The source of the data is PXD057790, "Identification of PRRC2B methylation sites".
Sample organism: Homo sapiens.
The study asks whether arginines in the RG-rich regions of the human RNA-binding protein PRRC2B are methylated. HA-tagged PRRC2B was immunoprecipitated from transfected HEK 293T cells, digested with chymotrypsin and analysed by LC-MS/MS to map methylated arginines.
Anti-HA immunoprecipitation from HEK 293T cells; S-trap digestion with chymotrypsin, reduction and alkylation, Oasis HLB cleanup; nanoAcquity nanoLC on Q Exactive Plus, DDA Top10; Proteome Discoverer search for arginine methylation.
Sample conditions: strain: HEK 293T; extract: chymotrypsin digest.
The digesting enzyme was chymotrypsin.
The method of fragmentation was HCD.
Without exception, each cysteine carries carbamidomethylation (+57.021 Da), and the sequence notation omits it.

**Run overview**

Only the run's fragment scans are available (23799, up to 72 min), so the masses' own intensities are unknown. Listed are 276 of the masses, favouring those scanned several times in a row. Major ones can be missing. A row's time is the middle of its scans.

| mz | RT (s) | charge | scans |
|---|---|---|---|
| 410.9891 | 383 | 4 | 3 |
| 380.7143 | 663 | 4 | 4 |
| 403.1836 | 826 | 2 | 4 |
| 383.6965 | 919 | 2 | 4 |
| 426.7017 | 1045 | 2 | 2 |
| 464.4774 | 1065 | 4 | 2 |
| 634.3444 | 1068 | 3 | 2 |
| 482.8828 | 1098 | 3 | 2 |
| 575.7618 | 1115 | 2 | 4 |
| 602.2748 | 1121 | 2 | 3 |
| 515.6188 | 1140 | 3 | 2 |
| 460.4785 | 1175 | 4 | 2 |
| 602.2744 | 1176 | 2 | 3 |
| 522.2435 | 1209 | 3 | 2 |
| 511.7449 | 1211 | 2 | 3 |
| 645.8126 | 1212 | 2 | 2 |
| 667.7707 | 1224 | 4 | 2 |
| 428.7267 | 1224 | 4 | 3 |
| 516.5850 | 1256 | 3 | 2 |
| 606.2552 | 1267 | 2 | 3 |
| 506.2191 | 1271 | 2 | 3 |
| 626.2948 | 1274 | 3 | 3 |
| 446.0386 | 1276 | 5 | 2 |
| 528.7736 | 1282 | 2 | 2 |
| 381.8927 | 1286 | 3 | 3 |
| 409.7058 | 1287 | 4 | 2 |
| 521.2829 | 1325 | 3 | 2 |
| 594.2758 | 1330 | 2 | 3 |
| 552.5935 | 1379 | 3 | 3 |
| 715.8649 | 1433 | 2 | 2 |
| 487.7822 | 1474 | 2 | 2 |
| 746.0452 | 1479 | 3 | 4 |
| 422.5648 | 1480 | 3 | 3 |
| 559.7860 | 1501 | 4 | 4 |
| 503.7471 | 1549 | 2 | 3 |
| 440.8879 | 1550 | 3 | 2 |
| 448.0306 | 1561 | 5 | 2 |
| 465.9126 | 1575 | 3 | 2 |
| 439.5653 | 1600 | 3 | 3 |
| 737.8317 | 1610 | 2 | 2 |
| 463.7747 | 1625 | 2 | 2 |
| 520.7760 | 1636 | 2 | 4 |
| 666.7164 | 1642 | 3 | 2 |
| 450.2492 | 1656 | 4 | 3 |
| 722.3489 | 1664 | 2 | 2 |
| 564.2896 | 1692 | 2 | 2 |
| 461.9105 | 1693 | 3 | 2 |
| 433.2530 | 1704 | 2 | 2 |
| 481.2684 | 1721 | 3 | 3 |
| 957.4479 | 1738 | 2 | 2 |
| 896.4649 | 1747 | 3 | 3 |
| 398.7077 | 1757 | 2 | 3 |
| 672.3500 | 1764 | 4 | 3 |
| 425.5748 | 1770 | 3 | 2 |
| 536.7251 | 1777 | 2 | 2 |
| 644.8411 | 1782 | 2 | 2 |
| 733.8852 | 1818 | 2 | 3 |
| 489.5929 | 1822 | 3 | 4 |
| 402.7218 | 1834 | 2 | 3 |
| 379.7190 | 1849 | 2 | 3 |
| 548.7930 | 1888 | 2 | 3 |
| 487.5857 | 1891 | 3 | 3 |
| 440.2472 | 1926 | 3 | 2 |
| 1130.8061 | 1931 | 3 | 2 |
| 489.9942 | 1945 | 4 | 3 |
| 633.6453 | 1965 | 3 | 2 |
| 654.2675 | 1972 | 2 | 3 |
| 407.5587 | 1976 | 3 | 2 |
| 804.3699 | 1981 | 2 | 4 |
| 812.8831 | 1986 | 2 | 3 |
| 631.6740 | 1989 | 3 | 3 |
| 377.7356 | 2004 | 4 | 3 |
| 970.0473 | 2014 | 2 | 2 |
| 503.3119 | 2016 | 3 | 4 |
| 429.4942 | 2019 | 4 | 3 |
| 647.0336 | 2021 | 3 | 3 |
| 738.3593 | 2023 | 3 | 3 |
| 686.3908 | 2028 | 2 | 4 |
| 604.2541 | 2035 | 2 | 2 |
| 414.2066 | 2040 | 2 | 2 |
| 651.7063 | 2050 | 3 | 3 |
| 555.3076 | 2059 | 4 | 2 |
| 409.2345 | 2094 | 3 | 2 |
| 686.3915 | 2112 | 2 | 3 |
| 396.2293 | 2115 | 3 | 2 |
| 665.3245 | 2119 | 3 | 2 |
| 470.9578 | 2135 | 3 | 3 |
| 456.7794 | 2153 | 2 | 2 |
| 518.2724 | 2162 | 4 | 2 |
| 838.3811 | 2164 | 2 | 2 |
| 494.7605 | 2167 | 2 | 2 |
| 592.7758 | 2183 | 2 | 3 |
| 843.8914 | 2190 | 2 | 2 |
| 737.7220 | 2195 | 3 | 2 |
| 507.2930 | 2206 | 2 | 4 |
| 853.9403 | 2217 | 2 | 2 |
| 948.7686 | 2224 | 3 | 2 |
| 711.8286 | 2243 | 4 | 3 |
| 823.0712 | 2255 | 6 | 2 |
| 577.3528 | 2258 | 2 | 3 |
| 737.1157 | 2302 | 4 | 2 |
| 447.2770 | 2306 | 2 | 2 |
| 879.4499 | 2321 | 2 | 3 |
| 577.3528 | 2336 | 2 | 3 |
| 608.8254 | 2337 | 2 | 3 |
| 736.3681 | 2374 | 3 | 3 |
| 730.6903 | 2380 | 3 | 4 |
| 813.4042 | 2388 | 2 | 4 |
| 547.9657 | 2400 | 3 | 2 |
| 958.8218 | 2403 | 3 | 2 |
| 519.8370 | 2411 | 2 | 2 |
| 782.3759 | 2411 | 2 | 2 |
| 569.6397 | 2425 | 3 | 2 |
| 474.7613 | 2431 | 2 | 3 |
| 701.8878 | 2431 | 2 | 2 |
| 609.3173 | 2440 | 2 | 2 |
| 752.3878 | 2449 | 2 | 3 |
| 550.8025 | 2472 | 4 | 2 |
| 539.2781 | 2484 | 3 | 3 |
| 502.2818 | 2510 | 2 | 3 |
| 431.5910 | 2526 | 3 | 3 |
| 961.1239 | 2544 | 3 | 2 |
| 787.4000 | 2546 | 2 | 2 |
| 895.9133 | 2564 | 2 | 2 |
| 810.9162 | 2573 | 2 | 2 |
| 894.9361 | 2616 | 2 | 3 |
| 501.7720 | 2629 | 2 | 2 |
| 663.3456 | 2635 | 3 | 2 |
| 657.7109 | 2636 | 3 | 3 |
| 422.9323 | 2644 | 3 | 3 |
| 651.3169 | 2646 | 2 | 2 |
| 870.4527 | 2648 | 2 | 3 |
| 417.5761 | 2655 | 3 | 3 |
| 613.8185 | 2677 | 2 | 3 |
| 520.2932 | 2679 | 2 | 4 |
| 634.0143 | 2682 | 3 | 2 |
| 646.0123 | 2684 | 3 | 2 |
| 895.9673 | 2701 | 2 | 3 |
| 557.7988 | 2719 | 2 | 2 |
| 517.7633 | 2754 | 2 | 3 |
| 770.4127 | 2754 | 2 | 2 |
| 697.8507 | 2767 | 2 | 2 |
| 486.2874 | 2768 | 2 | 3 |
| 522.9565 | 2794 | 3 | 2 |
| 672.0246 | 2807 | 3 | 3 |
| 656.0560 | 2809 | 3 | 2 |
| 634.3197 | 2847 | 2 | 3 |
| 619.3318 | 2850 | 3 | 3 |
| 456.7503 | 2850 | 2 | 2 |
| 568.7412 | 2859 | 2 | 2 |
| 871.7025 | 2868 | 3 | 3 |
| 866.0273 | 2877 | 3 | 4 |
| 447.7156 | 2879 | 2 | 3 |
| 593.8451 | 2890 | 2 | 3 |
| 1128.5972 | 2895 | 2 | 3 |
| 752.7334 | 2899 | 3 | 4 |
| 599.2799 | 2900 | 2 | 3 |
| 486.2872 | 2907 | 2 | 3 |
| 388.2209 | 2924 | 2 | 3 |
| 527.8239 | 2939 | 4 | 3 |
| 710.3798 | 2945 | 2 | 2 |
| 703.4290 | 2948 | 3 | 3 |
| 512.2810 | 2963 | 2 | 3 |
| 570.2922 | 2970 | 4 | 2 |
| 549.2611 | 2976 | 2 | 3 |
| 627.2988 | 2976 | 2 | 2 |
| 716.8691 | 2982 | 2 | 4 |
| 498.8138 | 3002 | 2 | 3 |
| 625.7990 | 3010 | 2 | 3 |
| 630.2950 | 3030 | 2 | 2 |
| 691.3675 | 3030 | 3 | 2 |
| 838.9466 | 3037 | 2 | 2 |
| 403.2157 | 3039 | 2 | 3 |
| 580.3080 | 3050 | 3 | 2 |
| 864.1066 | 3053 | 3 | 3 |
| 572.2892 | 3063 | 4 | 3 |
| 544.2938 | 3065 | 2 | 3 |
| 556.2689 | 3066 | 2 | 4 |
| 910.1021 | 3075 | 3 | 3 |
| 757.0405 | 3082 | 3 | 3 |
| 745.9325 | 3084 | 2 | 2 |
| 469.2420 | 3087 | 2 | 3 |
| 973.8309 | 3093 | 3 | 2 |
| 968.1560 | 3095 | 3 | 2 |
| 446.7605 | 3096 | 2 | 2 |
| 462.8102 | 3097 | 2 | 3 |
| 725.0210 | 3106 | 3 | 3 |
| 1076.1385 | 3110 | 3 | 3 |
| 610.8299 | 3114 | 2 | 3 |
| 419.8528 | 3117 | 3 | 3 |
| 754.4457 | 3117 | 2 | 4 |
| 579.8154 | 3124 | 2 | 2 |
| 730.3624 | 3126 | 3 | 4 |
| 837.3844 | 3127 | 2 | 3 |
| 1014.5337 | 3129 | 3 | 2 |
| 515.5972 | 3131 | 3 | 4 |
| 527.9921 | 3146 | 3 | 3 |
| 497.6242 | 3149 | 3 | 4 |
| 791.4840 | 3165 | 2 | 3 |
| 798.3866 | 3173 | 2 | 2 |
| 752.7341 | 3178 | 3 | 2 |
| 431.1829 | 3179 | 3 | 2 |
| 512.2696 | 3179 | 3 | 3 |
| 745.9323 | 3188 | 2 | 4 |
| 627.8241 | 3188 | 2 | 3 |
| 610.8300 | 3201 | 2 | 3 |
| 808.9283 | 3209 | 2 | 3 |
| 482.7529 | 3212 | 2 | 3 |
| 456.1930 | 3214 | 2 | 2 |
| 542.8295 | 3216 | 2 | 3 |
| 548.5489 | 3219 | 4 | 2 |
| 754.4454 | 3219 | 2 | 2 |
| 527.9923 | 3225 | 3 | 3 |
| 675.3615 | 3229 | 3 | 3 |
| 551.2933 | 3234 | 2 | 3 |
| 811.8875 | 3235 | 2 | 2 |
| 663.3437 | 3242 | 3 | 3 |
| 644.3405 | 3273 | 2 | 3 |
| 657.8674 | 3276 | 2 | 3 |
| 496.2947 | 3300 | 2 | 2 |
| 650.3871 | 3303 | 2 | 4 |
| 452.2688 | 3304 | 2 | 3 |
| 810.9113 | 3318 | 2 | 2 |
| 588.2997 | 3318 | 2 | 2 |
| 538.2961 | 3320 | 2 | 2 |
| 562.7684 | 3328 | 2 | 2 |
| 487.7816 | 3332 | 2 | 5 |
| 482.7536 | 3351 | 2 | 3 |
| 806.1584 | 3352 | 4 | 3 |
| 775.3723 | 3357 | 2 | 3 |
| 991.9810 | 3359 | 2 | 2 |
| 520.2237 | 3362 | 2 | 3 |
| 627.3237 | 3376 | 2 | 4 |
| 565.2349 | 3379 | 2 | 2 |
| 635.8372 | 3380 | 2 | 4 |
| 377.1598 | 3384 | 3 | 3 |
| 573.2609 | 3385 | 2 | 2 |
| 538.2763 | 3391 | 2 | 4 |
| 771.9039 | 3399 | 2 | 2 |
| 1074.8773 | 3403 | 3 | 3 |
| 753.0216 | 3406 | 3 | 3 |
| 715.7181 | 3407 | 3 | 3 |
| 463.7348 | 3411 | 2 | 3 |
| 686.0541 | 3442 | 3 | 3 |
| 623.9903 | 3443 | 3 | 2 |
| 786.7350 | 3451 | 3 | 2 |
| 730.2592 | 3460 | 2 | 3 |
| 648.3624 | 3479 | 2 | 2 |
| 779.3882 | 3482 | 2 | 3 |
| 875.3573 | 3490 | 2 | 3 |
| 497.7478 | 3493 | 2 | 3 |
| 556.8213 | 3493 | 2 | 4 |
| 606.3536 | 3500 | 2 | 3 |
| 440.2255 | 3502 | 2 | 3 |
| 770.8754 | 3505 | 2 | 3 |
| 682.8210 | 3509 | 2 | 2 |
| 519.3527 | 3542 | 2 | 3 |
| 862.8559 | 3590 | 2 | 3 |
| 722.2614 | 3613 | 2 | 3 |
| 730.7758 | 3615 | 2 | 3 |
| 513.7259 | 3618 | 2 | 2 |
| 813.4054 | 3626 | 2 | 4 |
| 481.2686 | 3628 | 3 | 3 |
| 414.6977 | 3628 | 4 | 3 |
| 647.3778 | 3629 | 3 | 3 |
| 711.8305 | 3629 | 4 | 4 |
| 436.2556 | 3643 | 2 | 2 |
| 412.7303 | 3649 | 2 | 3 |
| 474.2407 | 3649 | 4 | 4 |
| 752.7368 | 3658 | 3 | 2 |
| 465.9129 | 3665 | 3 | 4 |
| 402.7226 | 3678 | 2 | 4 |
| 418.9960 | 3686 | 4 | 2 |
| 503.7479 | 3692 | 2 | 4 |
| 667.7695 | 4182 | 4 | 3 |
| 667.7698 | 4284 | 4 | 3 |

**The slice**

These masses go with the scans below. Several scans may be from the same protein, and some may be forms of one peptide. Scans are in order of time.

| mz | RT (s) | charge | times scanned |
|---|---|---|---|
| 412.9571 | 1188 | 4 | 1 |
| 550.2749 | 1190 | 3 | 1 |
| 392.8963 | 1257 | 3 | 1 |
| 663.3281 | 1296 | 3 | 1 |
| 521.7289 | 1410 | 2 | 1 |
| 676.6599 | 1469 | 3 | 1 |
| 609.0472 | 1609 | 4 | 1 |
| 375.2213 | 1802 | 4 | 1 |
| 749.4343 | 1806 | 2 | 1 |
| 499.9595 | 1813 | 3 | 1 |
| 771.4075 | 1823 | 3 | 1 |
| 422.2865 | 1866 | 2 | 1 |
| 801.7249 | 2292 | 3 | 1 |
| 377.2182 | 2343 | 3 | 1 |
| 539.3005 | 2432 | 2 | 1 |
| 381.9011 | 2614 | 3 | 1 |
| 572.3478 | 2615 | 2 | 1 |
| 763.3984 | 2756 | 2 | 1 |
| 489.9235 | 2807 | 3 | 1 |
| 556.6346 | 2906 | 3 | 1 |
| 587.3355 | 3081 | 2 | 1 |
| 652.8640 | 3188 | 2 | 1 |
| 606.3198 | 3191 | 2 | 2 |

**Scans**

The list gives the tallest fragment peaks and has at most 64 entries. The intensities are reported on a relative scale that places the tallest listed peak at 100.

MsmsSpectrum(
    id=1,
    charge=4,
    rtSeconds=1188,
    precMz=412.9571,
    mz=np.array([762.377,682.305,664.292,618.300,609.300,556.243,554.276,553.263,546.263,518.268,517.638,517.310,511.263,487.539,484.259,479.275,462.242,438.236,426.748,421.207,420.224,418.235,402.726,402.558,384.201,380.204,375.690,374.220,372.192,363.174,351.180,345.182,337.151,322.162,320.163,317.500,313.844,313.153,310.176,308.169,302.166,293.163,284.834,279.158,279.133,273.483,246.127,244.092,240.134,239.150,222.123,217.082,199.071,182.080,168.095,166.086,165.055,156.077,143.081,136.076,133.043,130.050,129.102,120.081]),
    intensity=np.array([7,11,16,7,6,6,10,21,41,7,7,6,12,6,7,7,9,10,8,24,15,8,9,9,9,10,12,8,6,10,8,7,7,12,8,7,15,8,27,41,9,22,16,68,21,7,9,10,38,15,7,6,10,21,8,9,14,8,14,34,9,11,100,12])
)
Ion assignments: 182.080 (y1 +Y), 310.176 (y2 +K), 438.236 (y3 +Q), 553.263 (y4 +D), 682.305 (y5 +E), 380.204 (b3 +KNH), 479.275 (b4 +V), 384.201 (b6 2+ +KC), 484.259 (b8 2+ +IS), 420.224 (y3-H2O), 421.207 (y3-NH3), 664.292 (y5-H2O), 363.174 (b3-NH3), 462.242 (b4-NH3), 375.690 (b6-NH3 2+), 351.180 (int NHV), 133.043 (immonium C(cam)), 136.076 (immonium Y)
Candidate: KNHVKCISEDQKY
Estimated confidence: confident
Close rivals: none found
From: Cell growth-regulating nucleolar protein (LYAR, Q9NX58)

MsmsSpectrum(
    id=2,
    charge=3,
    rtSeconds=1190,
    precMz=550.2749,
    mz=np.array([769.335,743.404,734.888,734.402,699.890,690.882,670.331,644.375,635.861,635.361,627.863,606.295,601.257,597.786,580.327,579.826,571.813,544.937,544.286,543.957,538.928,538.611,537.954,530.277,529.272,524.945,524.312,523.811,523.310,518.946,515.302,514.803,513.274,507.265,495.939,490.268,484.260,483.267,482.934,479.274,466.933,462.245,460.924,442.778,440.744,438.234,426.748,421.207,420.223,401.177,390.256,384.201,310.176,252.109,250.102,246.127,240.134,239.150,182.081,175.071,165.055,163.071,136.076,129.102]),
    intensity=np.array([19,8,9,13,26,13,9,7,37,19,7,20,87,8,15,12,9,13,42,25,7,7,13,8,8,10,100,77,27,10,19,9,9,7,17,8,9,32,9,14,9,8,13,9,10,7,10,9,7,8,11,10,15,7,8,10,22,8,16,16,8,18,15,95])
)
The same neutral mass as scan 1, in a different charge state and at about the same time. The peaks in common include that scan's b4, b6 2+, b8 2+, y1, y2 and y3.
Ion assignments: 182.081 (y1 +Y), 310.176 (y2 +K), 438.234 (y3 +Q), 769.335 (y6 +SED), 479.274 (b4), 384.201 (b6 2+ +KC), 440.744 (b7 2+ +I), 484.260 (b8 2+ +S), 606.295 (b10 2+ +ED), 670.331 (b11 2+ +Q), 420.223 (y3-H2O), 421.207 (y3-NH3), 462.245 (b4-NH3), 597.786 (b10-NH3 2+), 136.076 (immonium Y)
Candidate: KNHVKCISEDQKY
Estimated confidence: fairly confident
Close rivals: none found
From: Cell growth-regulating nucleolar protein (LYAR, Q9NX58)

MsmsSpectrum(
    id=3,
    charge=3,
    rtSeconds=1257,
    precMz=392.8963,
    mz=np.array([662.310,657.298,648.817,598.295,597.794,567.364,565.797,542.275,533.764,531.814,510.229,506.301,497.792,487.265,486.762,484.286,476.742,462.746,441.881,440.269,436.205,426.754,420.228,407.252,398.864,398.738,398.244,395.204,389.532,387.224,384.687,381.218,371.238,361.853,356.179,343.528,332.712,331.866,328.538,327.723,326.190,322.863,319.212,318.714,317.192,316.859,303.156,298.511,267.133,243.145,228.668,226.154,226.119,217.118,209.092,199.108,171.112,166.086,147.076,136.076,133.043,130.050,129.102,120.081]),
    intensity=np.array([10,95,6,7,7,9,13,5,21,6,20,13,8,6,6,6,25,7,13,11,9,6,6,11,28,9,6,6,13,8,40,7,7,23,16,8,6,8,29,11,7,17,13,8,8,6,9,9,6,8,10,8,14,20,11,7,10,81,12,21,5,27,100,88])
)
Ion assignments: 166.086 (y1 +F), 267.133 (y2 +T), 531.814 (y9 2+), 243.145 (b2 +NK), 371.238 (b3 +K), 407.252 (b7 2+), 506.301 (b9 2+ +PT), 395.204 (y7-NH3 2+), 226.119 (b2-NH3), 398.244 (b7-H2O 2+), 398.738 (b7-NH3 2+), 497.792 (b9-NH3 2+), 387.224 (precursor-NH3 3+), 120.081 (immonium F)
Candidate: NKKISKNPTF
Estimated confidence: confident
Close rivals: none found
From: Cell growth-regulating nucleolar protein (LYAR, Q9NX58)

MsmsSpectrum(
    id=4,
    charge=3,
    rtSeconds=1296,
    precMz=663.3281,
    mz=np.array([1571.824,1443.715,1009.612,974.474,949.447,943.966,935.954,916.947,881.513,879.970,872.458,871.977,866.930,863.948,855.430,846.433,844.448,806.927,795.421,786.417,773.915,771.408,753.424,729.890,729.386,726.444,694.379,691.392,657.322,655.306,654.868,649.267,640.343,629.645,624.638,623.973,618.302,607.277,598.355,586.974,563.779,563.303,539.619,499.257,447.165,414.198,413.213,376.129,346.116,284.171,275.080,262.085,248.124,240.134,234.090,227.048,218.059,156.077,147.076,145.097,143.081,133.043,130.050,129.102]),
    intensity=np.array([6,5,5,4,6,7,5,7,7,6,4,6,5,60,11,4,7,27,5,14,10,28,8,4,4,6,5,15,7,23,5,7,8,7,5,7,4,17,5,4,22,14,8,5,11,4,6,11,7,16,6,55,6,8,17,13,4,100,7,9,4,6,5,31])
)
Ion assignments: 156.077 (y1 +H), 284.171 (y2 +K), 413.213 (y3 +E), 640.343 (y5 +QV), 753.424 (y6 +I), 881.513 (y7 +K), 1009.612 (y8 +K), 598.355 (y10 2+ +SV), 691.392 (y12 2+ +GE), 771.408 (y13 2+ +C), 806.927 (y14 2+ +A), 863.948 (y15 2+ +N), 943.966 (y16 2+ +C), 629.645 (y16 3+), 262.085 (b2 +TC), 376.129 (b3 +N), 447.165 (b4 +A), 916.947 (b16 2+), 855.430 (y15-NH3 2+), 234.090 (a2), 657.322 (precursor-H2O 3+), 218.059 (int CG), 275.080 (int CN), 346.116 (int CNA), 133.043 (immonium C(cam))
Candidate: TCNACGESVKKIQVEKH
Estimated confidence: confident
Close rivals: none found
From: Cell growth-regulating nucleolar protein (LYAR, Q9NX58)

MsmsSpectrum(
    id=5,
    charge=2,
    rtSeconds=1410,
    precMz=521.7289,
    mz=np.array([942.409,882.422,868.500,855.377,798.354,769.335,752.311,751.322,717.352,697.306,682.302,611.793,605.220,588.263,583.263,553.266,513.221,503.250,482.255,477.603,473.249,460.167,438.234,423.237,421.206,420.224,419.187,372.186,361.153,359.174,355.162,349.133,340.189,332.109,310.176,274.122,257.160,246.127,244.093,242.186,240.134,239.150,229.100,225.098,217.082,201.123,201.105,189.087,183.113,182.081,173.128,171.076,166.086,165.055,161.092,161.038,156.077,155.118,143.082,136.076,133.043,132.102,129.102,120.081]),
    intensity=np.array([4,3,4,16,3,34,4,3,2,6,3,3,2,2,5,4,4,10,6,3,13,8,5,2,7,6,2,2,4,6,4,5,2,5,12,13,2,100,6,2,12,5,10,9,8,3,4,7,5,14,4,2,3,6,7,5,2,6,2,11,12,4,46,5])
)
Against scan 1, this peptide measures about 606.36 Da lighter. Shared peaks include scan 1's y1, y2, y3, y4 and y5.
Ion assignments: 182.081 (y1 +Y), 310.176 (y2 +K), 438.234 (y3 +Q), 553.266 (y4 +D), 682.302 (y5 +E), 769.335 (y6 +S), 882.422 (y7 +I), 274.122 (b2 +CI), 361.153 (b3 +S), 605.220 (b5 +ED), 420.224 (y3-H2O), 421.206 (y3-NH3), 751.322 (y6-H2O), 752.311 (y6-NH3), 133.043 (a1), 246.127 (a2), 173.128 (int IS-CO), 183.113 (int IS-H2O), 189.087 (int SE-CO), 201.123 (int IS), 217.082 (int SE), 244.093 (int DQ), 257.160 (int QK), 332.109 (int SED), 372.186 (int DQK), 460.167 (int SEDQ), 136.076 (immonium Y)
Candidate: CISEDQKY
Estimated confidence: confident
Close rivals: none found
From: Cell growth-regulating nucleolar protein (LYAR, Q9NX58)

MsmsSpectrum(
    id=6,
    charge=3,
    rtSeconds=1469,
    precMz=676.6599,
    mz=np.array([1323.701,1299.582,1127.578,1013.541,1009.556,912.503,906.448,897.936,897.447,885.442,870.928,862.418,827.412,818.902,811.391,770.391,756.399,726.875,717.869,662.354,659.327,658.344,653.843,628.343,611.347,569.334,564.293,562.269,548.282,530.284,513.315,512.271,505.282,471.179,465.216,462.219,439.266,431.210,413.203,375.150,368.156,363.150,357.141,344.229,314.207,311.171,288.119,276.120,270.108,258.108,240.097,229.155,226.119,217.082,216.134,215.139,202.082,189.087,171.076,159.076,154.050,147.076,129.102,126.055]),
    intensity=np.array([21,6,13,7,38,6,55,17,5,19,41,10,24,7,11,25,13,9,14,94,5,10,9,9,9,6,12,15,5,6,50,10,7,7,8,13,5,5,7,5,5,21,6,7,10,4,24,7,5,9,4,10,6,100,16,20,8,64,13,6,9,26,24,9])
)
Ion assignments: 229.155 (y2 +PL), 513.315 (y4 +QR), 628.343 (y5 +D), 756.399 (y6 +Q), 885.442 (y7 +E), 1013.541 (y8 +K), 1127.578 (y9 +N), 564.293 (y9 2+), 1323.701 (y11 +PV), 662.354 (y11 2+), 726.875 (y12 2+ +E), 770.391 (y13 2+ +S), 827.412 (y14 2+ +N), 870.928 (y15 2+ +S), 906.448 (y16 2+ +A), 217.082 (b2 +SE), 288.119 (b3 +A), 375.150 (b4 +S), 653.843 (y11-NH3 2+), 717.869 (y12-H2O 2+), 818.902 (y14-NH3 2+), 862.418 (y15-NH3 2+), 897.447 (y16-H2O 2+), 897.936 (y16-NH3 2+), 270.108 (b3-H2O), 357.141 (b4-H2O), 471.179 (b5-H2O), 189.087 (a2), 159.076 (int AS), 202.082 (int SN), 240.097 (int EQ-H2O), 258.108 (int EQ), 311.171 (int PVN), 413.203 (int SEPV), 439.266 (int PVNK)
Candidate: SEASNSEPVNKEQDQRPL
Estimated confidence: confident
Close rivals: none found
From: Cell growth-regulating nucleolar protein (LYAR, Q9NX58)

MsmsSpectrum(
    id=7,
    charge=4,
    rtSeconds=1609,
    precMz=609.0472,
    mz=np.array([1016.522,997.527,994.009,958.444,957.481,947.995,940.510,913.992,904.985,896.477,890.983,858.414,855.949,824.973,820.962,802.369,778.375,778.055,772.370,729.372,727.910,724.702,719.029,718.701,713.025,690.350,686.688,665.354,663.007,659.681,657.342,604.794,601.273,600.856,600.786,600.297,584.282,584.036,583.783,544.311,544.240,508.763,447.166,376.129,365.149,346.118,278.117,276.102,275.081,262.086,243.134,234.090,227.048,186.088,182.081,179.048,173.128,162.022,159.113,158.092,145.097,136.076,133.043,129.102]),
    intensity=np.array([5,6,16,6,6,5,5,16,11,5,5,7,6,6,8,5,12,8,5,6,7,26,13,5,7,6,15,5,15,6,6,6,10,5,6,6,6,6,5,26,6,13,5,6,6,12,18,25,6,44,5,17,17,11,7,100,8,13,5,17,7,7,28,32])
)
Against scan 4, this peptide measures about 445.20 Da heavier. Recurring here: scan 4's b2, b3 and b4. Shifted by that mass, divided by the ion's charge: that scan's y1 to 601.273 (y5 here), y2 to 729.372 (y6 here), y3 to 858.414 (y7 here), y10 2+ to 820.962 (y14 2+ here), y12 2+ to 913.992 (y16 2+ here).
Ion assignments: 179.048 (y1 +C), 278.117 (y2 +V), 365.149 (y3 +S), 601.273 (y5 +HV), 729.372 (y6 +K), 858.414 (y7 +E), 957.481 (y8 +V), 727.910 (y12 2+), 820.962 (y14 2+ +SV), 913.992 (y16 2+ +GE), 994.009 (y17 2+ +C), 663.007 (y17 3+), 686.688 (y18 3+ +A), 724.702 (y19 3+ +N), 583.783 (y20 4+ +C), 262.086 (b2 +TC), 376.129 (b3 +N), 447.166 (b4 +A), 690.350 (b18 3+), 904.985 (y16-H2O 2+), 234.090 (a2), 604.794 (precursor-NH3 4+), 158.092 (int NA-CO), 186.088 (int NA), 275.081 (int CN), 346.118 (int CNA), 133.043 (immonium C(cam)), 584.036 (y20 4+ iso1), 584.282 (y20 4+ iso2)
Candidate: TCNACGESVKKIQVEKHVSVC
Estimated confidence: confident
Close rivals: none found
From: Cell growth-regulating nucleolar protein (LYAR, Q9NX58)

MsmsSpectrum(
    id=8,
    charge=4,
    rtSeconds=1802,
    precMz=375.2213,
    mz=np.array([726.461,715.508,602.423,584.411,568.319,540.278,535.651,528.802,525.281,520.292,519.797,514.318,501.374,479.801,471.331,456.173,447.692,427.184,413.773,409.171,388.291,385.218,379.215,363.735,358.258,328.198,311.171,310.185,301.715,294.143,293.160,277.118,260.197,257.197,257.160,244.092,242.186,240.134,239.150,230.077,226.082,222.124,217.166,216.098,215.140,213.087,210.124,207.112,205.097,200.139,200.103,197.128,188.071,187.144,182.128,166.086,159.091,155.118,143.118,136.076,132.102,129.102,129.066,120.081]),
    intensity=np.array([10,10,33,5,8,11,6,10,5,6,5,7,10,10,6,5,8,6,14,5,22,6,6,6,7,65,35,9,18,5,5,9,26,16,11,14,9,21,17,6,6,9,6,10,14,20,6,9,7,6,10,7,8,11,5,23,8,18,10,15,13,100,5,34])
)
Ion assignments: 132.102 (y1 +L), 260.197 (y2 +K), 388.291 (y3 +K), 501.374 (y4 +I), 602.423 (y5 +T), 301.715 (y5 2+), 715.508 (y6 +I), 358.258 (y6 2+), 479.801 (y8 2+ +NE), 257.160 (b2 +KQ), 328.198 (b3 +A), 540.278 (b5 +PD), 242.186 (y2-H2O), 584.411 (y5-H2O), 413.773 (y7-H2O 2+), 528.802 (y9-NH3 2+), 239.150 (b2-H2O), 240.134 (b2-NH3), 120.081 (b2-H2O 2+), 310.185 (b3-H2O), 311.171 (b3-NH3), 187.144 (int IT-CO), 197.128 (int IT-H2O), 200.103 (int QA), 213.087 (int PD), 215.140 (int IT), 216.098 (int NE-CO), 226.082 (int NE-H2O), 230.077 (int DN), 244.092 (int NE), 257.197 (int KK), 456.173 (int PDNE), 471.331 (int TIKK)
Candidate: KQAPDNEITIKKL
Estimated confidence: confident
Close rivals: none found
From: Cell growth-regulating nucleolar protein (LYAR, Q9NX58)

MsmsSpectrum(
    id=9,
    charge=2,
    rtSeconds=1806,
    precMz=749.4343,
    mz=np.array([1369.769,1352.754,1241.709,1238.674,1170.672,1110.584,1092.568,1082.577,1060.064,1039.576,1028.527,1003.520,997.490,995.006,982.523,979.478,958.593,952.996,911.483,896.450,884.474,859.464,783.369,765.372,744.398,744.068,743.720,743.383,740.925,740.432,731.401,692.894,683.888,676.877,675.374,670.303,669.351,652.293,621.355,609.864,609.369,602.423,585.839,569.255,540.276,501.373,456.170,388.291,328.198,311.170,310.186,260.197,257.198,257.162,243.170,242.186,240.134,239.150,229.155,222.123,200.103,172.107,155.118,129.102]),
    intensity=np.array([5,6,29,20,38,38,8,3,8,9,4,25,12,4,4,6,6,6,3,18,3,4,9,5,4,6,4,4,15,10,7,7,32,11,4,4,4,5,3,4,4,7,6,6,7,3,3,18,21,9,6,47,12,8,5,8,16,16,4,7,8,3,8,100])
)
The same neutral mass as scan 8, in a different charge state and at about the same time. Shared peaks include scan 8's b2, b3, b5, y2, y3, y4 and y5.
Ion assignments: 260.197 (y2 +KL), 388.291 (y3 +K), 501.373 (y4 +I), 602.423 (y5 +T), 958.593 (y8 +NEI), 1170.672 (y10 +PD), 585.839 (y10 2+), 1241.709 (y11 +A), 621.355 (y11 2+), 1369.769 (y12 +Q), 257.162 (b2 +KQ), 328.198 (b3 +A), 540.276 (b5 +PD), 783.369 (b7 +NE), 896.450 (b8 +I), 997.490 (b9 +T), 1110.584 (b10 +I), 1238.674 (b11 +K), 683.888 (b12 2+ +K), 242.186 (y2-H2O), 243.170 (y2-NH3), 676.877 (y12-NH3 2+), 239.150 (b2-H2O), 240.134 (b2-NH3), 310.186 (b3-H2O), 311.170 (b3-NH3), 979.478 (b9-H2O), 1092.568 (b10-H2O), 675.374 (b12-NH3 2+), 1082.577 (a10), 740.432 (precursor-H2O 2+), 740.925 (precursor-NH3 2+), 172.107 (int QA-CO), 200.103 (int QA), 257.198 (int KK), 456.170 (int PDNE), 569.255 (int PDNEI), 670.303 (int PDNEIT)
Candidate: KQAPDNEITIKKL
Estimated confidence: confident
Close rivals: none found
From: Cell growth-regulating nucleolar protein (LYAR, Q9NX58)

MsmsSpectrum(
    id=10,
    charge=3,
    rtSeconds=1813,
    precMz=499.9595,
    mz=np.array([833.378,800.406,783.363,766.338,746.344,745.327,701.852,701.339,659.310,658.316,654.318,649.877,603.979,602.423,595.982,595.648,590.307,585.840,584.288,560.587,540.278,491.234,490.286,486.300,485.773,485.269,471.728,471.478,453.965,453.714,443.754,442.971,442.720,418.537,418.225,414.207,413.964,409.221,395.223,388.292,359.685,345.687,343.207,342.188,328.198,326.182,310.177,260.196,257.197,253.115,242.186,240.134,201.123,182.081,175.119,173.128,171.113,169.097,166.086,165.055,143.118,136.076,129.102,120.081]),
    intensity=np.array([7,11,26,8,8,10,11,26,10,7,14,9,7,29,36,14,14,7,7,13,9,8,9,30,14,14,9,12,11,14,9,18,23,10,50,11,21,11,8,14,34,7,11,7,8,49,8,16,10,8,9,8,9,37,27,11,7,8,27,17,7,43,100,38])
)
The same neutral mass as scan 8, at another charge and at about the same time. Shared peaks include scan 8's b3, b5, y2, y3 and y5.
Ion assignments: 260.196 (y2 +KL), 388.292 (y3 +K), 602.423 (y5 +TI), 585.840 (y10 2+), 328.198 (b3 +KQA), 540.278 (b5 +PD), 654.318 (b6 +N), 783.363 (b7 +E), 242.186 (y2-H2O), 240.134 (b2-NH3), 120.081 (b2-H2O 2+), 766.338 (b7-NH3)
Candidate: KQAPDNEITIKKL
Estimated confidence: confident
Close rivals: none found
From: Cell growth-regulating nucleolar protein (LYAR, Q9NX58)

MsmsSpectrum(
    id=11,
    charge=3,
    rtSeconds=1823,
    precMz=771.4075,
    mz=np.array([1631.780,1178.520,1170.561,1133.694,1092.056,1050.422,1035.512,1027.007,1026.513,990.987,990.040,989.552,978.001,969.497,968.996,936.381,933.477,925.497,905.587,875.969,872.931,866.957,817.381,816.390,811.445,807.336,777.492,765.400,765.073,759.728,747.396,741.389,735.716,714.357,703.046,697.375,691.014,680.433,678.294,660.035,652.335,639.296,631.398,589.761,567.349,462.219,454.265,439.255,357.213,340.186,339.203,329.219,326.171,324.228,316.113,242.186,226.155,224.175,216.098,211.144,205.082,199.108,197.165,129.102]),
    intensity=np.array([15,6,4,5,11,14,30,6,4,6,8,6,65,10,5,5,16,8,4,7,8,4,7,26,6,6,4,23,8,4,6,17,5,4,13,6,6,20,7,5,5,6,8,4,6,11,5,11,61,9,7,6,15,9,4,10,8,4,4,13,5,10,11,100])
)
Ion assignments: 205.082 (y2 +DA), 462.219 (y4 +KE), 678.294 (y6 +SE), 807.336 (y7 +E), 936.381 (y8 +E), 1050.422 (y9 +N), 1178.520 (y10 +K), 589.761 (y10 2+), 639.296 (y11 2+ +V), 1631.780 (y14 +PKE), 816.390 (y14 2+), 872.931 (y15 2+ +L), 978.001 (y17 2+ +PL), 652.335 (y17 3+), 1035.512 (y18 2+ +D), 1092.056 (y19 2+ +I), 242.186 (b2 +KI), 357.213 (b3 +D), 454.265 (b4 +P), 567.349 (b5 +L), 680.433 (b6 +L), 777.492 (b7 +P), 905.587 (b8 +K), 1133.694 (b10 +EV), 631.398 (b11 2+ +K), 925.497 (b16 2+), 989.552 (b17 2+ +K), 316.113 (y3-H2O), 968.996 (y17-H2O 2+), 969.497 (y17-NH3 2+), 1026.513 (y18-H2O 2+), 1027.007 (y18-NH3 2+), 224.175 (b2-H2O), 339.203 (b3-H2O), 340.186 (b3-NH3), 329.219 (a3), 765.073 (precursor-H2O 3+), 765.400 (precursor-NH3 3+), 211.144 (int PL), 226.155 (int PK), 324.228 (int PLL), 326.171 (int IDP), 439.255 (int IDPL)
Candidate: KIDPLLPKEVKNEESEKEDA picked at isotope +1
Estimated confidence: confident
Close rivals: none found
From: Large ribosomal subunit protein uL1m (MRPL1, Q9BYD6)

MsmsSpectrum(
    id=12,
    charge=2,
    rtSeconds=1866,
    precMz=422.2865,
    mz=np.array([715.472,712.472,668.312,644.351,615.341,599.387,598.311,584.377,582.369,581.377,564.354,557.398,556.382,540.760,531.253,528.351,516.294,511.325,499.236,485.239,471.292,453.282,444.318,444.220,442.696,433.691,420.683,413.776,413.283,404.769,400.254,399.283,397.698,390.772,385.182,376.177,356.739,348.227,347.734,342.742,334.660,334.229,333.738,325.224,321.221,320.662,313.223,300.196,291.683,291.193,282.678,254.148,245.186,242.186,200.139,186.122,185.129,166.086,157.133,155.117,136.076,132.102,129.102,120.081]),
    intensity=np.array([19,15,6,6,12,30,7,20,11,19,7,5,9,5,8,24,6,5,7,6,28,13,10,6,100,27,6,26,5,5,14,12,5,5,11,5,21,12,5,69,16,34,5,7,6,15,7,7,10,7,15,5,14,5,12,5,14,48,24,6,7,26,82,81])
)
Ion assignments: 132.102 (y1 +L), 245.186 (y2 +I), 444.318 (y4 +KA), 557.398 (y5 +I), 715.472 (y7 +GT), 186.122 (b2 +KG), 400.254 (b4 +TI), 528.351 (b5 +K), 599.387 (b6 +A), 300.196 (b6 2+), 712.472 (b7 +I), 356.739 (b7 2+), 511.325 (b5-NH3), 581.377 (b6-H2O), 291.193 (b6-H2O 2+), 291.683 (b6-NH3 2+), 347.734 (b7-H2O 2+), 348.227 (b7-NH3 2+), 413.283 (precursor-H2O 2+), 413.776 (precursor-NH3 2+), 313.223 (int IKA)
Candidate: KGTIKAIL
Estimated confidence: confident
Close rivals: none found
From: Cell growth-regulating nucleolar protein (LYAR, Q9NX58)

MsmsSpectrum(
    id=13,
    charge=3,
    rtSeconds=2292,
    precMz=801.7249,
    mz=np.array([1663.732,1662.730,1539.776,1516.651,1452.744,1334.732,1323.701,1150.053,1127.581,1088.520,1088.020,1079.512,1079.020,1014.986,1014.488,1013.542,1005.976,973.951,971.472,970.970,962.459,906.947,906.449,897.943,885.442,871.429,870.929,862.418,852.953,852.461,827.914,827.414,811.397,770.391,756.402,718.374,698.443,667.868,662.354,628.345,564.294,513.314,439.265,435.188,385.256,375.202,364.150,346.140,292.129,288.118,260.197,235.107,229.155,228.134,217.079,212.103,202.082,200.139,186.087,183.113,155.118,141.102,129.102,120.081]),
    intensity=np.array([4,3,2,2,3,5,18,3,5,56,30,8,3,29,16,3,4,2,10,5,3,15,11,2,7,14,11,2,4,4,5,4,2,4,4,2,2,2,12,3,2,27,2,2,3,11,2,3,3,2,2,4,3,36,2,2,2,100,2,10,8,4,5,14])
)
Ion assignments: 229.155 (y2 +PL), 385.256 (y3 +R), 513.314 (y4 +Q), 628.345 (y5 +D), 756.402 (y6 +Q), 885.442 (y7 +E), 1013.542 (y8 +K), 1127.581 (y9 +N), 564.294 (y9 2+), 1323.701 (y11 +PV), 662.354 (y11 2+), 1452.744 (y12 +E), 1539.776 (y13 +S), 770.391 (y13 2+), 827.414 (y14 2+ +N), 870.929 (y15 2+ +S), 906.449 (y16 2+ +A), 970.970 (y17 2+ +E), 1014.488 (y18 2+ +S), 1088.020 (y19 2+ +F), 228.134 (b2 +NI), 375.202 (b3 +F), 862.418 (y15-NH3 2+), 897.943 (y16-NH3 2+), 962.459 (y17-NH3 2+), 1005.976 (y18-NH3 2+), 1079.020 (y19-H2O 2+), 1079.512 (y19-NH3 2+), 200.139 (a2), 202.082 (int SN), 235.107 (int FS), 288.118 (int SEA), 346.140 (int FSE-H2O), 364.150 (int FSE), 435.188 (int FSEA), 439.265 (int PVNK), 120.081 (immonium F), 827.914 (y14 2+ iso1), 871.429 (y15 2+ iso1), 906.947 (y16 2+ iso1), 971.472 (y17 2+ iso1), 1014.986 (y18 2+ iso1), 1088.520 (y19 2+ iso1)
Candidate: NIFSEASNSEPVNKEQDQRPL picked at isotope +1
Estimated confidence: confident
Close rivals: none found
From: Cell growth-regulating nucleolar protein (LYAR, Q9NX58)

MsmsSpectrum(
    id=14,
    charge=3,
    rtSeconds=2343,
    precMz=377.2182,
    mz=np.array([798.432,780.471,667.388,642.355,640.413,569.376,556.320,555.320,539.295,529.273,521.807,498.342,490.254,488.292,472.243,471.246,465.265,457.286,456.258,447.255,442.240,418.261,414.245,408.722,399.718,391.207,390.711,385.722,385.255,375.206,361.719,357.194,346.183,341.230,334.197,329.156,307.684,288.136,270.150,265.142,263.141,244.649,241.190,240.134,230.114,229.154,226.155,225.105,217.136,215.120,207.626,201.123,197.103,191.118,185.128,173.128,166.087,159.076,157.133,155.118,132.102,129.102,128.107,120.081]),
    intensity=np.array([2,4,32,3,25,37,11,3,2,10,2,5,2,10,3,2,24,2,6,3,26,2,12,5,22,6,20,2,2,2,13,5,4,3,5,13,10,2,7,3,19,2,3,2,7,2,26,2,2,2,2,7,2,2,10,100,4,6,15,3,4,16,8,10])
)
Ion assignments: 132.102 (y1 +L), 263.141 (y2 +M), 488.292 (y4 +PK), 244.649 (y4 2+), 465.265 (y8 2+), 521.807 (y9 2+ +I), 201.123 (b2 +SI), 414.245 (b4 +GR), 207.626 (b4 2+), 529.273 (b5 +D), 265.142 (b5 2+), 642.355 (b6 +I), 456.258 (y8-H2O 2+), 240.134 (b3-H2O), 173.128 (a2), 329.156 (int GRD), 357.194 (int PKM), 442.240 (int IGRD)
Candidate: SIGRDIPKML
Estimated confidence: confident
Close rivals: none found
From: Large ribosomal subunit protein uL1m (MRPL1, Q9BYD6)

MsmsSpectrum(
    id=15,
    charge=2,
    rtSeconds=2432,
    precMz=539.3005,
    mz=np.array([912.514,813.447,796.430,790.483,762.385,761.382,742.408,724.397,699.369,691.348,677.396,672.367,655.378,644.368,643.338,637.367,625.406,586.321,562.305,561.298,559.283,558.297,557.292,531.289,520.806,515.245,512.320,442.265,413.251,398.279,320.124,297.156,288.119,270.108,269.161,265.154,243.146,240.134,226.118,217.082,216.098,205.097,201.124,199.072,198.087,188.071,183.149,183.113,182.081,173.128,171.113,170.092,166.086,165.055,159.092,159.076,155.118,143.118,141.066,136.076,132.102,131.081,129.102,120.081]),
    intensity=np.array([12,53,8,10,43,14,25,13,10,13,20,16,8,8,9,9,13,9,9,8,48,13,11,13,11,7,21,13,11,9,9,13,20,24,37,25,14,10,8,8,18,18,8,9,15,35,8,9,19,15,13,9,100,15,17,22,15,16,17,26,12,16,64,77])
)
Ion assignments: 166.086 (y1 +F), 265.154 (y2 +V), 677.396 (y6), 790.483 (y7 +I), 159.076 (b2 +AS), 288.119 (b3 +E), 515.245 (b5 +IN), 643.338 (b6 +K), 742.408 (b7 +V), 813.447 (b8 +A), 912.514 (b9 +V), 141.066 (b2-H2O), 270.108 (b3-H2O), 724.397 (b7-H2O), 131.081 (a2), 398.279 (int KVAV), 413.251 (int NKVA), 120.081 (immonium F)
Candidate: ASEINKVAVF
Estimated confidence: confident
Close rivals: none found
From: Large ribosomal subunit protein uL1m (MRPL1, Q9BYD6)

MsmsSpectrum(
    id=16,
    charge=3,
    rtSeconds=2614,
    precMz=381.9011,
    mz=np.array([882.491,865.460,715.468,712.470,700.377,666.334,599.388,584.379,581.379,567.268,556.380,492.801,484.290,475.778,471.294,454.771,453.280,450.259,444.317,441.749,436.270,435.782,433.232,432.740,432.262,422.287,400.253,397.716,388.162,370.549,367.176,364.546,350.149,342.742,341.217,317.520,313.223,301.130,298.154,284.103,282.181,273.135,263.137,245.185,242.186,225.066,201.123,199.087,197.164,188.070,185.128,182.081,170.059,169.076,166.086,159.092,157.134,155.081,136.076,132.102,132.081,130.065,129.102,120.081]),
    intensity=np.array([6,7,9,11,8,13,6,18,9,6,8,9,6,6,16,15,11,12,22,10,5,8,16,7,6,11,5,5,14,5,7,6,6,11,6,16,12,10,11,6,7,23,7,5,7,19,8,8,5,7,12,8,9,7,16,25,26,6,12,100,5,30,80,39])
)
Against scan 12, this peptide measures about 300.12 Da heavier. The peaks in common include scan 12's y1, y2, y4 and y7. Shifted by that mass, divided by the ion's charge: scan 12's b4 to 700.377 (b6 here), b6 2+ to 450.259 (b8 2+ here).
Ion assignments: 132.102 (y1 +L), 245.185 (y2 +I), 444.317 (y4 +KA), 715.468 (y7 +GTI), 422.287 (y8 2+ +K), 301.130 (b2 +NW), 700.377 (b6), 450.259 (b8 2+ +KA), 284.103 (b2-NH3), 882.491 (b8-NH3), 441.749 (b8-NH3 2+), 273.135 (a2), 313.223 (int IKA), 400.253 (int KGTI), 159.092 (immonium W)
Candidate: NWKGTIKAIL
Estimated confidence: confident
Close rivals: none found
From: Cell growth-regulating nucleolar protein (LYAR, Q9NX58)

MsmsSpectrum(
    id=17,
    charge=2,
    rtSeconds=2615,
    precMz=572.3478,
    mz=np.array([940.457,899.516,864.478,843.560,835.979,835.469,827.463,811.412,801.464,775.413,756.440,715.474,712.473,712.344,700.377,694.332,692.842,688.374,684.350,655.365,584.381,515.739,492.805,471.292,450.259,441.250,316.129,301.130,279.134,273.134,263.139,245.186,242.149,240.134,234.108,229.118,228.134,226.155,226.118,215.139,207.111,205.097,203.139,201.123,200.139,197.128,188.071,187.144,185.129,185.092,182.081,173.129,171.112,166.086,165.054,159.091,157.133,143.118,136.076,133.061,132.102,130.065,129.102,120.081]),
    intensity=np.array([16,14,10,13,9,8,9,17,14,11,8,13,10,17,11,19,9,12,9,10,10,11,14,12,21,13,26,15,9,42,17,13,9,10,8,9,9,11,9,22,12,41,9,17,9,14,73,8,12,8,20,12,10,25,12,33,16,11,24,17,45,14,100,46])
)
The same neutral mass as scan 16, at another charge and at about the same time. Shared peaks include that scan's b2, b6, b8 2+, y1, y2 and y7.
Ion assignments: 132.102 (y1 +L), 245.186 (y2 +I), 715.474 (y7), 843.560 (y8 +K), 301.130 (b2 +NW), 700.377 (b6), 899.516 (b8 +KA), 450.259 (b8 2+), 441.250 (b8-H2O 2+), 273.134 (a2), 159.091 (immonium W)
Candidate: NWKGTIKAIL
Estimated confidence: fairly confident
Close rivals: none found
From: Cell growth-regulating nucleolar protein (LYAR, Q9NX58)

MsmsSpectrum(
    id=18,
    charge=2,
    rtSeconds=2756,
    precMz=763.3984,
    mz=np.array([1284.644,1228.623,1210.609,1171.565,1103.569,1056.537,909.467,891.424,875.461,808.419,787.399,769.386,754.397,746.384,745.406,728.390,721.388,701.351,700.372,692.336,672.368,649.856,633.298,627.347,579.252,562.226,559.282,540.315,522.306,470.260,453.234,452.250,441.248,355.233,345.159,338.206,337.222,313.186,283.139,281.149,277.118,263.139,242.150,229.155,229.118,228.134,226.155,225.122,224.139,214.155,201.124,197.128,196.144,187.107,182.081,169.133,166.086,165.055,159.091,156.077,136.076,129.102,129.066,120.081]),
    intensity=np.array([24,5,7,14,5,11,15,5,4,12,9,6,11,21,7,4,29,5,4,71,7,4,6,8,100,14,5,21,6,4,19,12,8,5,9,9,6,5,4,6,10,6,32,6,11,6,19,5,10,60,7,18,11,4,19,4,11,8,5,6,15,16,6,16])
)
Ion assignments: 182.081 (y1 +Y), 281.149 (y2 +V), 721.388 (y6), 808.419 (y7 +S), 909.467 (y8 +T), 1056.537 (y9 +F), 1171.565 (y10 +D), 1284.644 (y11 +L), 242.150 (b2 +QI), 355.233 (b3 +L), 470.260 (b4 +D), 263.139 (y2-H2O), 224.139 (b2-H2O), 225.122 (b2-NH3), 337.222 (b3-H2O), 338.206 (b3-NH3), 452.250 (b4-H2O), 453.234 (b4-NH3), 700.372 (b6-H2O), 701.351 (b6-NH3), 787.399 (b7-H2O), 1228.623 (b11-NH3), 214.155 (a2), 754.397 (precursor-H2O 2+), 187.107 (int SV), 201.124 (int LD-CO), 226.155 (int PK), 229.118 (int LD), 313.186 (int SPK), 441.248 (int SPKQ), 540.315 (int PKQSV), 120.081 (immonium F), 136.076 (immonium Y)
Candidate: QILDFTSPKQSVY
Estimated confidence: confident
Close rivals: none found
From: Large ribosomal subunit protein uL1m (MRPL1, Q9BYD6)

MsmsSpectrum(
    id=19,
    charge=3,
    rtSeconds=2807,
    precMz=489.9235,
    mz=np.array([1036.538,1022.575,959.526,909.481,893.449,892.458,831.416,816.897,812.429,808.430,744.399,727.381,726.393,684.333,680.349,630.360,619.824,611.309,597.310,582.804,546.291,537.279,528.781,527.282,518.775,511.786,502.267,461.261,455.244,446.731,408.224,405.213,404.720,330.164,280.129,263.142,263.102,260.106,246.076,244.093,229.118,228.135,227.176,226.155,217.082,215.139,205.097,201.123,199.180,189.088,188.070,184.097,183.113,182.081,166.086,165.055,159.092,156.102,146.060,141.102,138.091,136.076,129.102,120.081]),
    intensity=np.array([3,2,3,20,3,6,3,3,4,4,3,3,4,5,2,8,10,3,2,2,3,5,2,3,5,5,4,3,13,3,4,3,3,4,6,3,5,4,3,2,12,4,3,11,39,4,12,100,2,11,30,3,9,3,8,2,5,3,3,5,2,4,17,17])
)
Ion assignments: 205.097 (y1 +W), 808.430 (b7), 404.720 (b7 2+), 461.261 (b8 2+ +L), 1036.538 (b9 +D), 518.775 (b9 2+), 582.804 (b10 2+ +Q), 159.092 (immonium W)
Candidate: KVHNESILDQVW
Estimated confidence: fairly confident
Close rivals: none found
From: Cell growth-regulating nucleolar protein (LYAR, Q9NX58)

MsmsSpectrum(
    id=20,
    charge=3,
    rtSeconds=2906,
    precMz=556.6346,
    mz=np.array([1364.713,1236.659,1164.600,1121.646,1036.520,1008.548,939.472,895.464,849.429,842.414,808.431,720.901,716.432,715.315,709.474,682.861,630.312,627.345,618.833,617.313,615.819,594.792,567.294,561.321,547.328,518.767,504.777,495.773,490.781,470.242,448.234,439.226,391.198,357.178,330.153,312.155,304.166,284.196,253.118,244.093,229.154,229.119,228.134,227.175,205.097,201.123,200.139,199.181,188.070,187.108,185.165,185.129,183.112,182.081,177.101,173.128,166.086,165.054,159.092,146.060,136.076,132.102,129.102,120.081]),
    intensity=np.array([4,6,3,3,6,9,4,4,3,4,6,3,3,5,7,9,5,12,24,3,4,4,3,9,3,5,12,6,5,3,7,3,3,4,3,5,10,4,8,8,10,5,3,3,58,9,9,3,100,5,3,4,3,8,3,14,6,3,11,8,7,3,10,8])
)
Against scan 19, this peptide measures about 200.13 Da heavier. Shared peaks include scan 19's y1. Moved by the same mass, divided by the ion's charge: that scan's b7 to 1008.548 (b9 here), b7 2+ to 504.777 (b9 2+ here), b8 2+ to 561.321 (b10 2+ here), b9 to 1236.659 (b11 here), b9 2+ to 618.833 (b11 2+ here).
Ion assignments: 205.097 (y1 +W), 304.166 (y2 +V), 201.123 (b2 +SL), 808.431 (b7), 895.464 (b8 +S), 448.234 (b8 2+), 1008.548 (b9 +I), 504.777 (b9 2+), 561.321 (b10 2+ +L), 1236.659 (b11 +D), 618.833 (b11 2+), 1364.713 (b12 +Q), 682.861 (b12 2+), 183.112 (b2-H2O), 439.226 (b8-H2O 2+), 495.773 (b9-H2O 2+), 173.128 (a2), 357.178 (int LDQ), 159.092 (immonium W)
Candidate: SLKVHNESILDQVW
Estimated confidence: fairly confident
Close rivals: none found
From: Cell growth-regulating nucleolar protein (LYAR, Q9NX58)

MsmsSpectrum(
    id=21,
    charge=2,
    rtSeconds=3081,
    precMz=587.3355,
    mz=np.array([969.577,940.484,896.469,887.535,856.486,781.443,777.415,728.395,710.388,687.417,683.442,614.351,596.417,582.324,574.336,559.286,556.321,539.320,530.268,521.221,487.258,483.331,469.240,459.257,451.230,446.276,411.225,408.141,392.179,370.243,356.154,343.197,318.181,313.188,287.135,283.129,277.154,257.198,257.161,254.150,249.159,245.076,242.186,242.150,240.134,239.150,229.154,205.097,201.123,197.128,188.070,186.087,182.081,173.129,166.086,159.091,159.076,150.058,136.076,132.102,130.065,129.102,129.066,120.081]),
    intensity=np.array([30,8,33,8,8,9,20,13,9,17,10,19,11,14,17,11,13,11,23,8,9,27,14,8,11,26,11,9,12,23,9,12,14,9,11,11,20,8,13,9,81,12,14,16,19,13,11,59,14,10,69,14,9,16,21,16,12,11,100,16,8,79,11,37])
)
Ion assignments: 205.097 (y1 +W), 318.181 (y2 +I), 446.276 (y3 +K), 574.336 (y4 +Q), 687.417 (y5 +I), 887.535 (y7 +SL), 129.066 (b2 +AG), 186.087 (b3 +G), 287.135 (b4 +T), 487.258 (b6 +SL), 728.395 (b8 +IQ), 856.486 (b9 +K), 969.577 (b10 +I), 556.321 (y4-H2O), 356.154 (b5-H2O), 469.240 (b6-H2O), 582.324 (b7-H2O), 710.388 (b8-H2O), 459.257 (a6), 370.243 (int IQK), 483.331 (int LIQK), 159.091 (immonium W)
Candidate: AGGTSLIQKIW
Estimated confidence: confident
Close rivals: none found
From: Large ribosomal subunit protein uL1m (MRPL1, Q9BYD6)

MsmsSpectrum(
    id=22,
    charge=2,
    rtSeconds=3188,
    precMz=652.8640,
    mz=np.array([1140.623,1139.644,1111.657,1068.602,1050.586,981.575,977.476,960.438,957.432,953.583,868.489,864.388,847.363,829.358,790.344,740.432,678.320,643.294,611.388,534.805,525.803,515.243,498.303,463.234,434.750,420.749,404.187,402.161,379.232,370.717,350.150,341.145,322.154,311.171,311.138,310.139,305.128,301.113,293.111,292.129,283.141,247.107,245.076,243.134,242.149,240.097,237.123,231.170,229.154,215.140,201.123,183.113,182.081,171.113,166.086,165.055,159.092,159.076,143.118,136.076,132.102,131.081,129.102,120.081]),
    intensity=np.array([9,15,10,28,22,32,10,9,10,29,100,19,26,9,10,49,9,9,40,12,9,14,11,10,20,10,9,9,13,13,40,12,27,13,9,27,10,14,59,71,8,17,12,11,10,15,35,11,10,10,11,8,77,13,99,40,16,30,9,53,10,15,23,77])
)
Ion assignments: 166.086 (y1 +F), 237.123 (y2 +A), 498.303 (b4), 611.388 (b5 +L), 740.432 (b6 +E), 370.717 (b6 2+), 868.489 (b7 +Q), 434.750 (b7 2+), 981.575 (b8 +I), 1068.602 (b9 +S), 534.805 (b9 2+), 1139.644 (b10 +A), 1050.586 (b9-H2O), 525.803 (b9-H2O 2+), 953.583 (a8), 120.081 (immonium F)
Candidate: VRELLEQISAF
Estimated confidence: confident
Close rivals: none found
From: Cell growth-regulating nucleolar protein (LYAR, Q9NX58)

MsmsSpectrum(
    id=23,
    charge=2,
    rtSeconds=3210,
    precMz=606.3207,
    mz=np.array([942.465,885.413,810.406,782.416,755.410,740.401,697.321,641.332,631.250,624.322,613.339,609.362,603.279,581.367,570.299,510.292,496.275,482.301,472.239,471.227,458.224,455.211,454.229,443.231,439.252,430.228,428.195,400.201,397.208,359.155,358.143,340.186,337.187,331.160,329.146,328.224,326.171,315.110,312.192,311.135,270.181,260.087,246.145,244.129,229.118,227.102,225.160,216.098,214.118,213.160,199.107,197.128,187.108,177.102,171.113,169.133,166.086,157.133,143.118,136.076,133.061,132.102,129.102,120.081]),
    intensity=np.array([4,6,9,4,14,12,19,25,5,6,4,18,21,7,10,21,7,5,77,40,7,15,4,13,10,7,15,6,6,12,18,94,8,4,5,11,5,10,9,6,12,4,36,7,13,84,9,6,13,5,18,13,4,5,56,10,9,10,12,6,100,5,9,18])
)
Ion assignments: 133.061 (y1 +N), 246.145 (y2 +L), 472.239 (y4 +PE), 603.279 (y5 +M), 942.465 (y8 +PEI), 171.113 (b2 +VA), 270.181 (b3 +V), 496.275 (b5 +PE), 609.362 (b6 +I), 740.401 (b7 +M), 229.118 (y2-NH3), 454.229 (y4-H2O), 455.211 (y4-NH3), 143.118 (a2), 581.367 (a6), 326.171 (int VPE), 340.186 (int PEI), 358.143 (int MPE), 397.208 (int AVPE), 439.252 (int VPEI), 471.227 (int PEIM), 697.321 (int PEIMPE)
Candidate: VAVPEIMPELN
Estimated confidence: confident
Close rivals: none found
From: Large ribosomal subunit protein uL1m (MRPL1, Q9BYD6)

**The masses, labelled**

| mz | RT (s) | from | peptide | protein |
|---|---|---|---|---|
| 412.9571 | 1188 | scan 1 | KNHVKCISEDQKY | LYAR |
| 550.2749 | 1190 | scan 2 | KNHVKCISEDQKY | LYAR |
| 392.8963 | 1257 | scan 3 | NKKISKNPTF | LYAR |
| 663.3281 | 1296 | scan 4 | TCNACGESVKKIQVEKH | LYAR |
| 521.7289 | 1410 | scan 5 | CISEDQKY | LYAR |
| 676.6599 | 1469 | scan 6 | SEASNSEPVNKEQDQRPL | LYAR |
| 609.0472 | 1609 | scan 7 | TCNACGESVKKIQVEKHVSVC | LYAR |
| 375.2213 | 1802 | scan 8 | KQAPDNEITIKKL | LYAR |
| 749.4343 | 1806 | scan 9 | KQAPDNEITIKKL | LYAR |
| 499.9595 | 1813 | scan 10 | KQAPDNEITIKKL | LYAR |
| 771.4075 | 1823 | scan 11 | KIDPLLPKEVKNEESEKEDA picked at isotope +1 | MRPL1 |
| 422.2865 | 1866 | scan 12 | KGTIKAIL | LYAR |
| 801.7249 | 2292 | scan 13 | NIFSEASNSEPVNKEQDQRPL picked at isotope +1 | LYAR |
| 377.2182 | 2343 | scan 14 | SIGRDIPKML | MRPL1 |
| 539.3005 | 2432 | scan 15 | ASEINKVAVF | MRPL1 |
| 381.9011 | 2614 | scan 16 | NWKGTIKAIL | LYAR |
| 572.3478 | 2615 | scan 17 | NWKGTIKAIL | LYAR |
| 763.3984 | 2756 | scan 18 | QILDFTSPKQSVY | MRPL1 |
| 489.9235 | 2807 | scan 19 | KVHNESILDQVW | LYAR |
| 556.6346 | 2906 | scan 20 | SLKVHNESILDQVW | LYAR |
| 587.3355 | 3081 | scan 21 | AGGTSLIQKIW | MRPL1 |
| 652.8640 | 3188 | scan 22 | VRELLEQISAF | LYAR |
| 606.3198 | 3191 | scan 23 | VAVPEIMPELN | MRPL1 |

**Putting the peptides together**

- Scans 1, 2, 3, 4, 5, 6, 7, 8, 9, 10, 12, 13, 16, 17, 19, 20 and 22: 13 peptides of Cell growth-regulating nucleolar protein (LYAR, Q9NX58). These scans cover residues 5-25, 46-58, 94-104, 121-155, 310-332 and 359-368 of its 379 residues.
- Scans 11, 14, 15, 18, 21 and 23: 6 peptides of Large ribosomal subunit protein uL1m (MRPL1, Q9BYD6). These scans cover residues 110-122, 151-160, 178-188, 198-208, 225-234 and 306-325 of its 325 residues.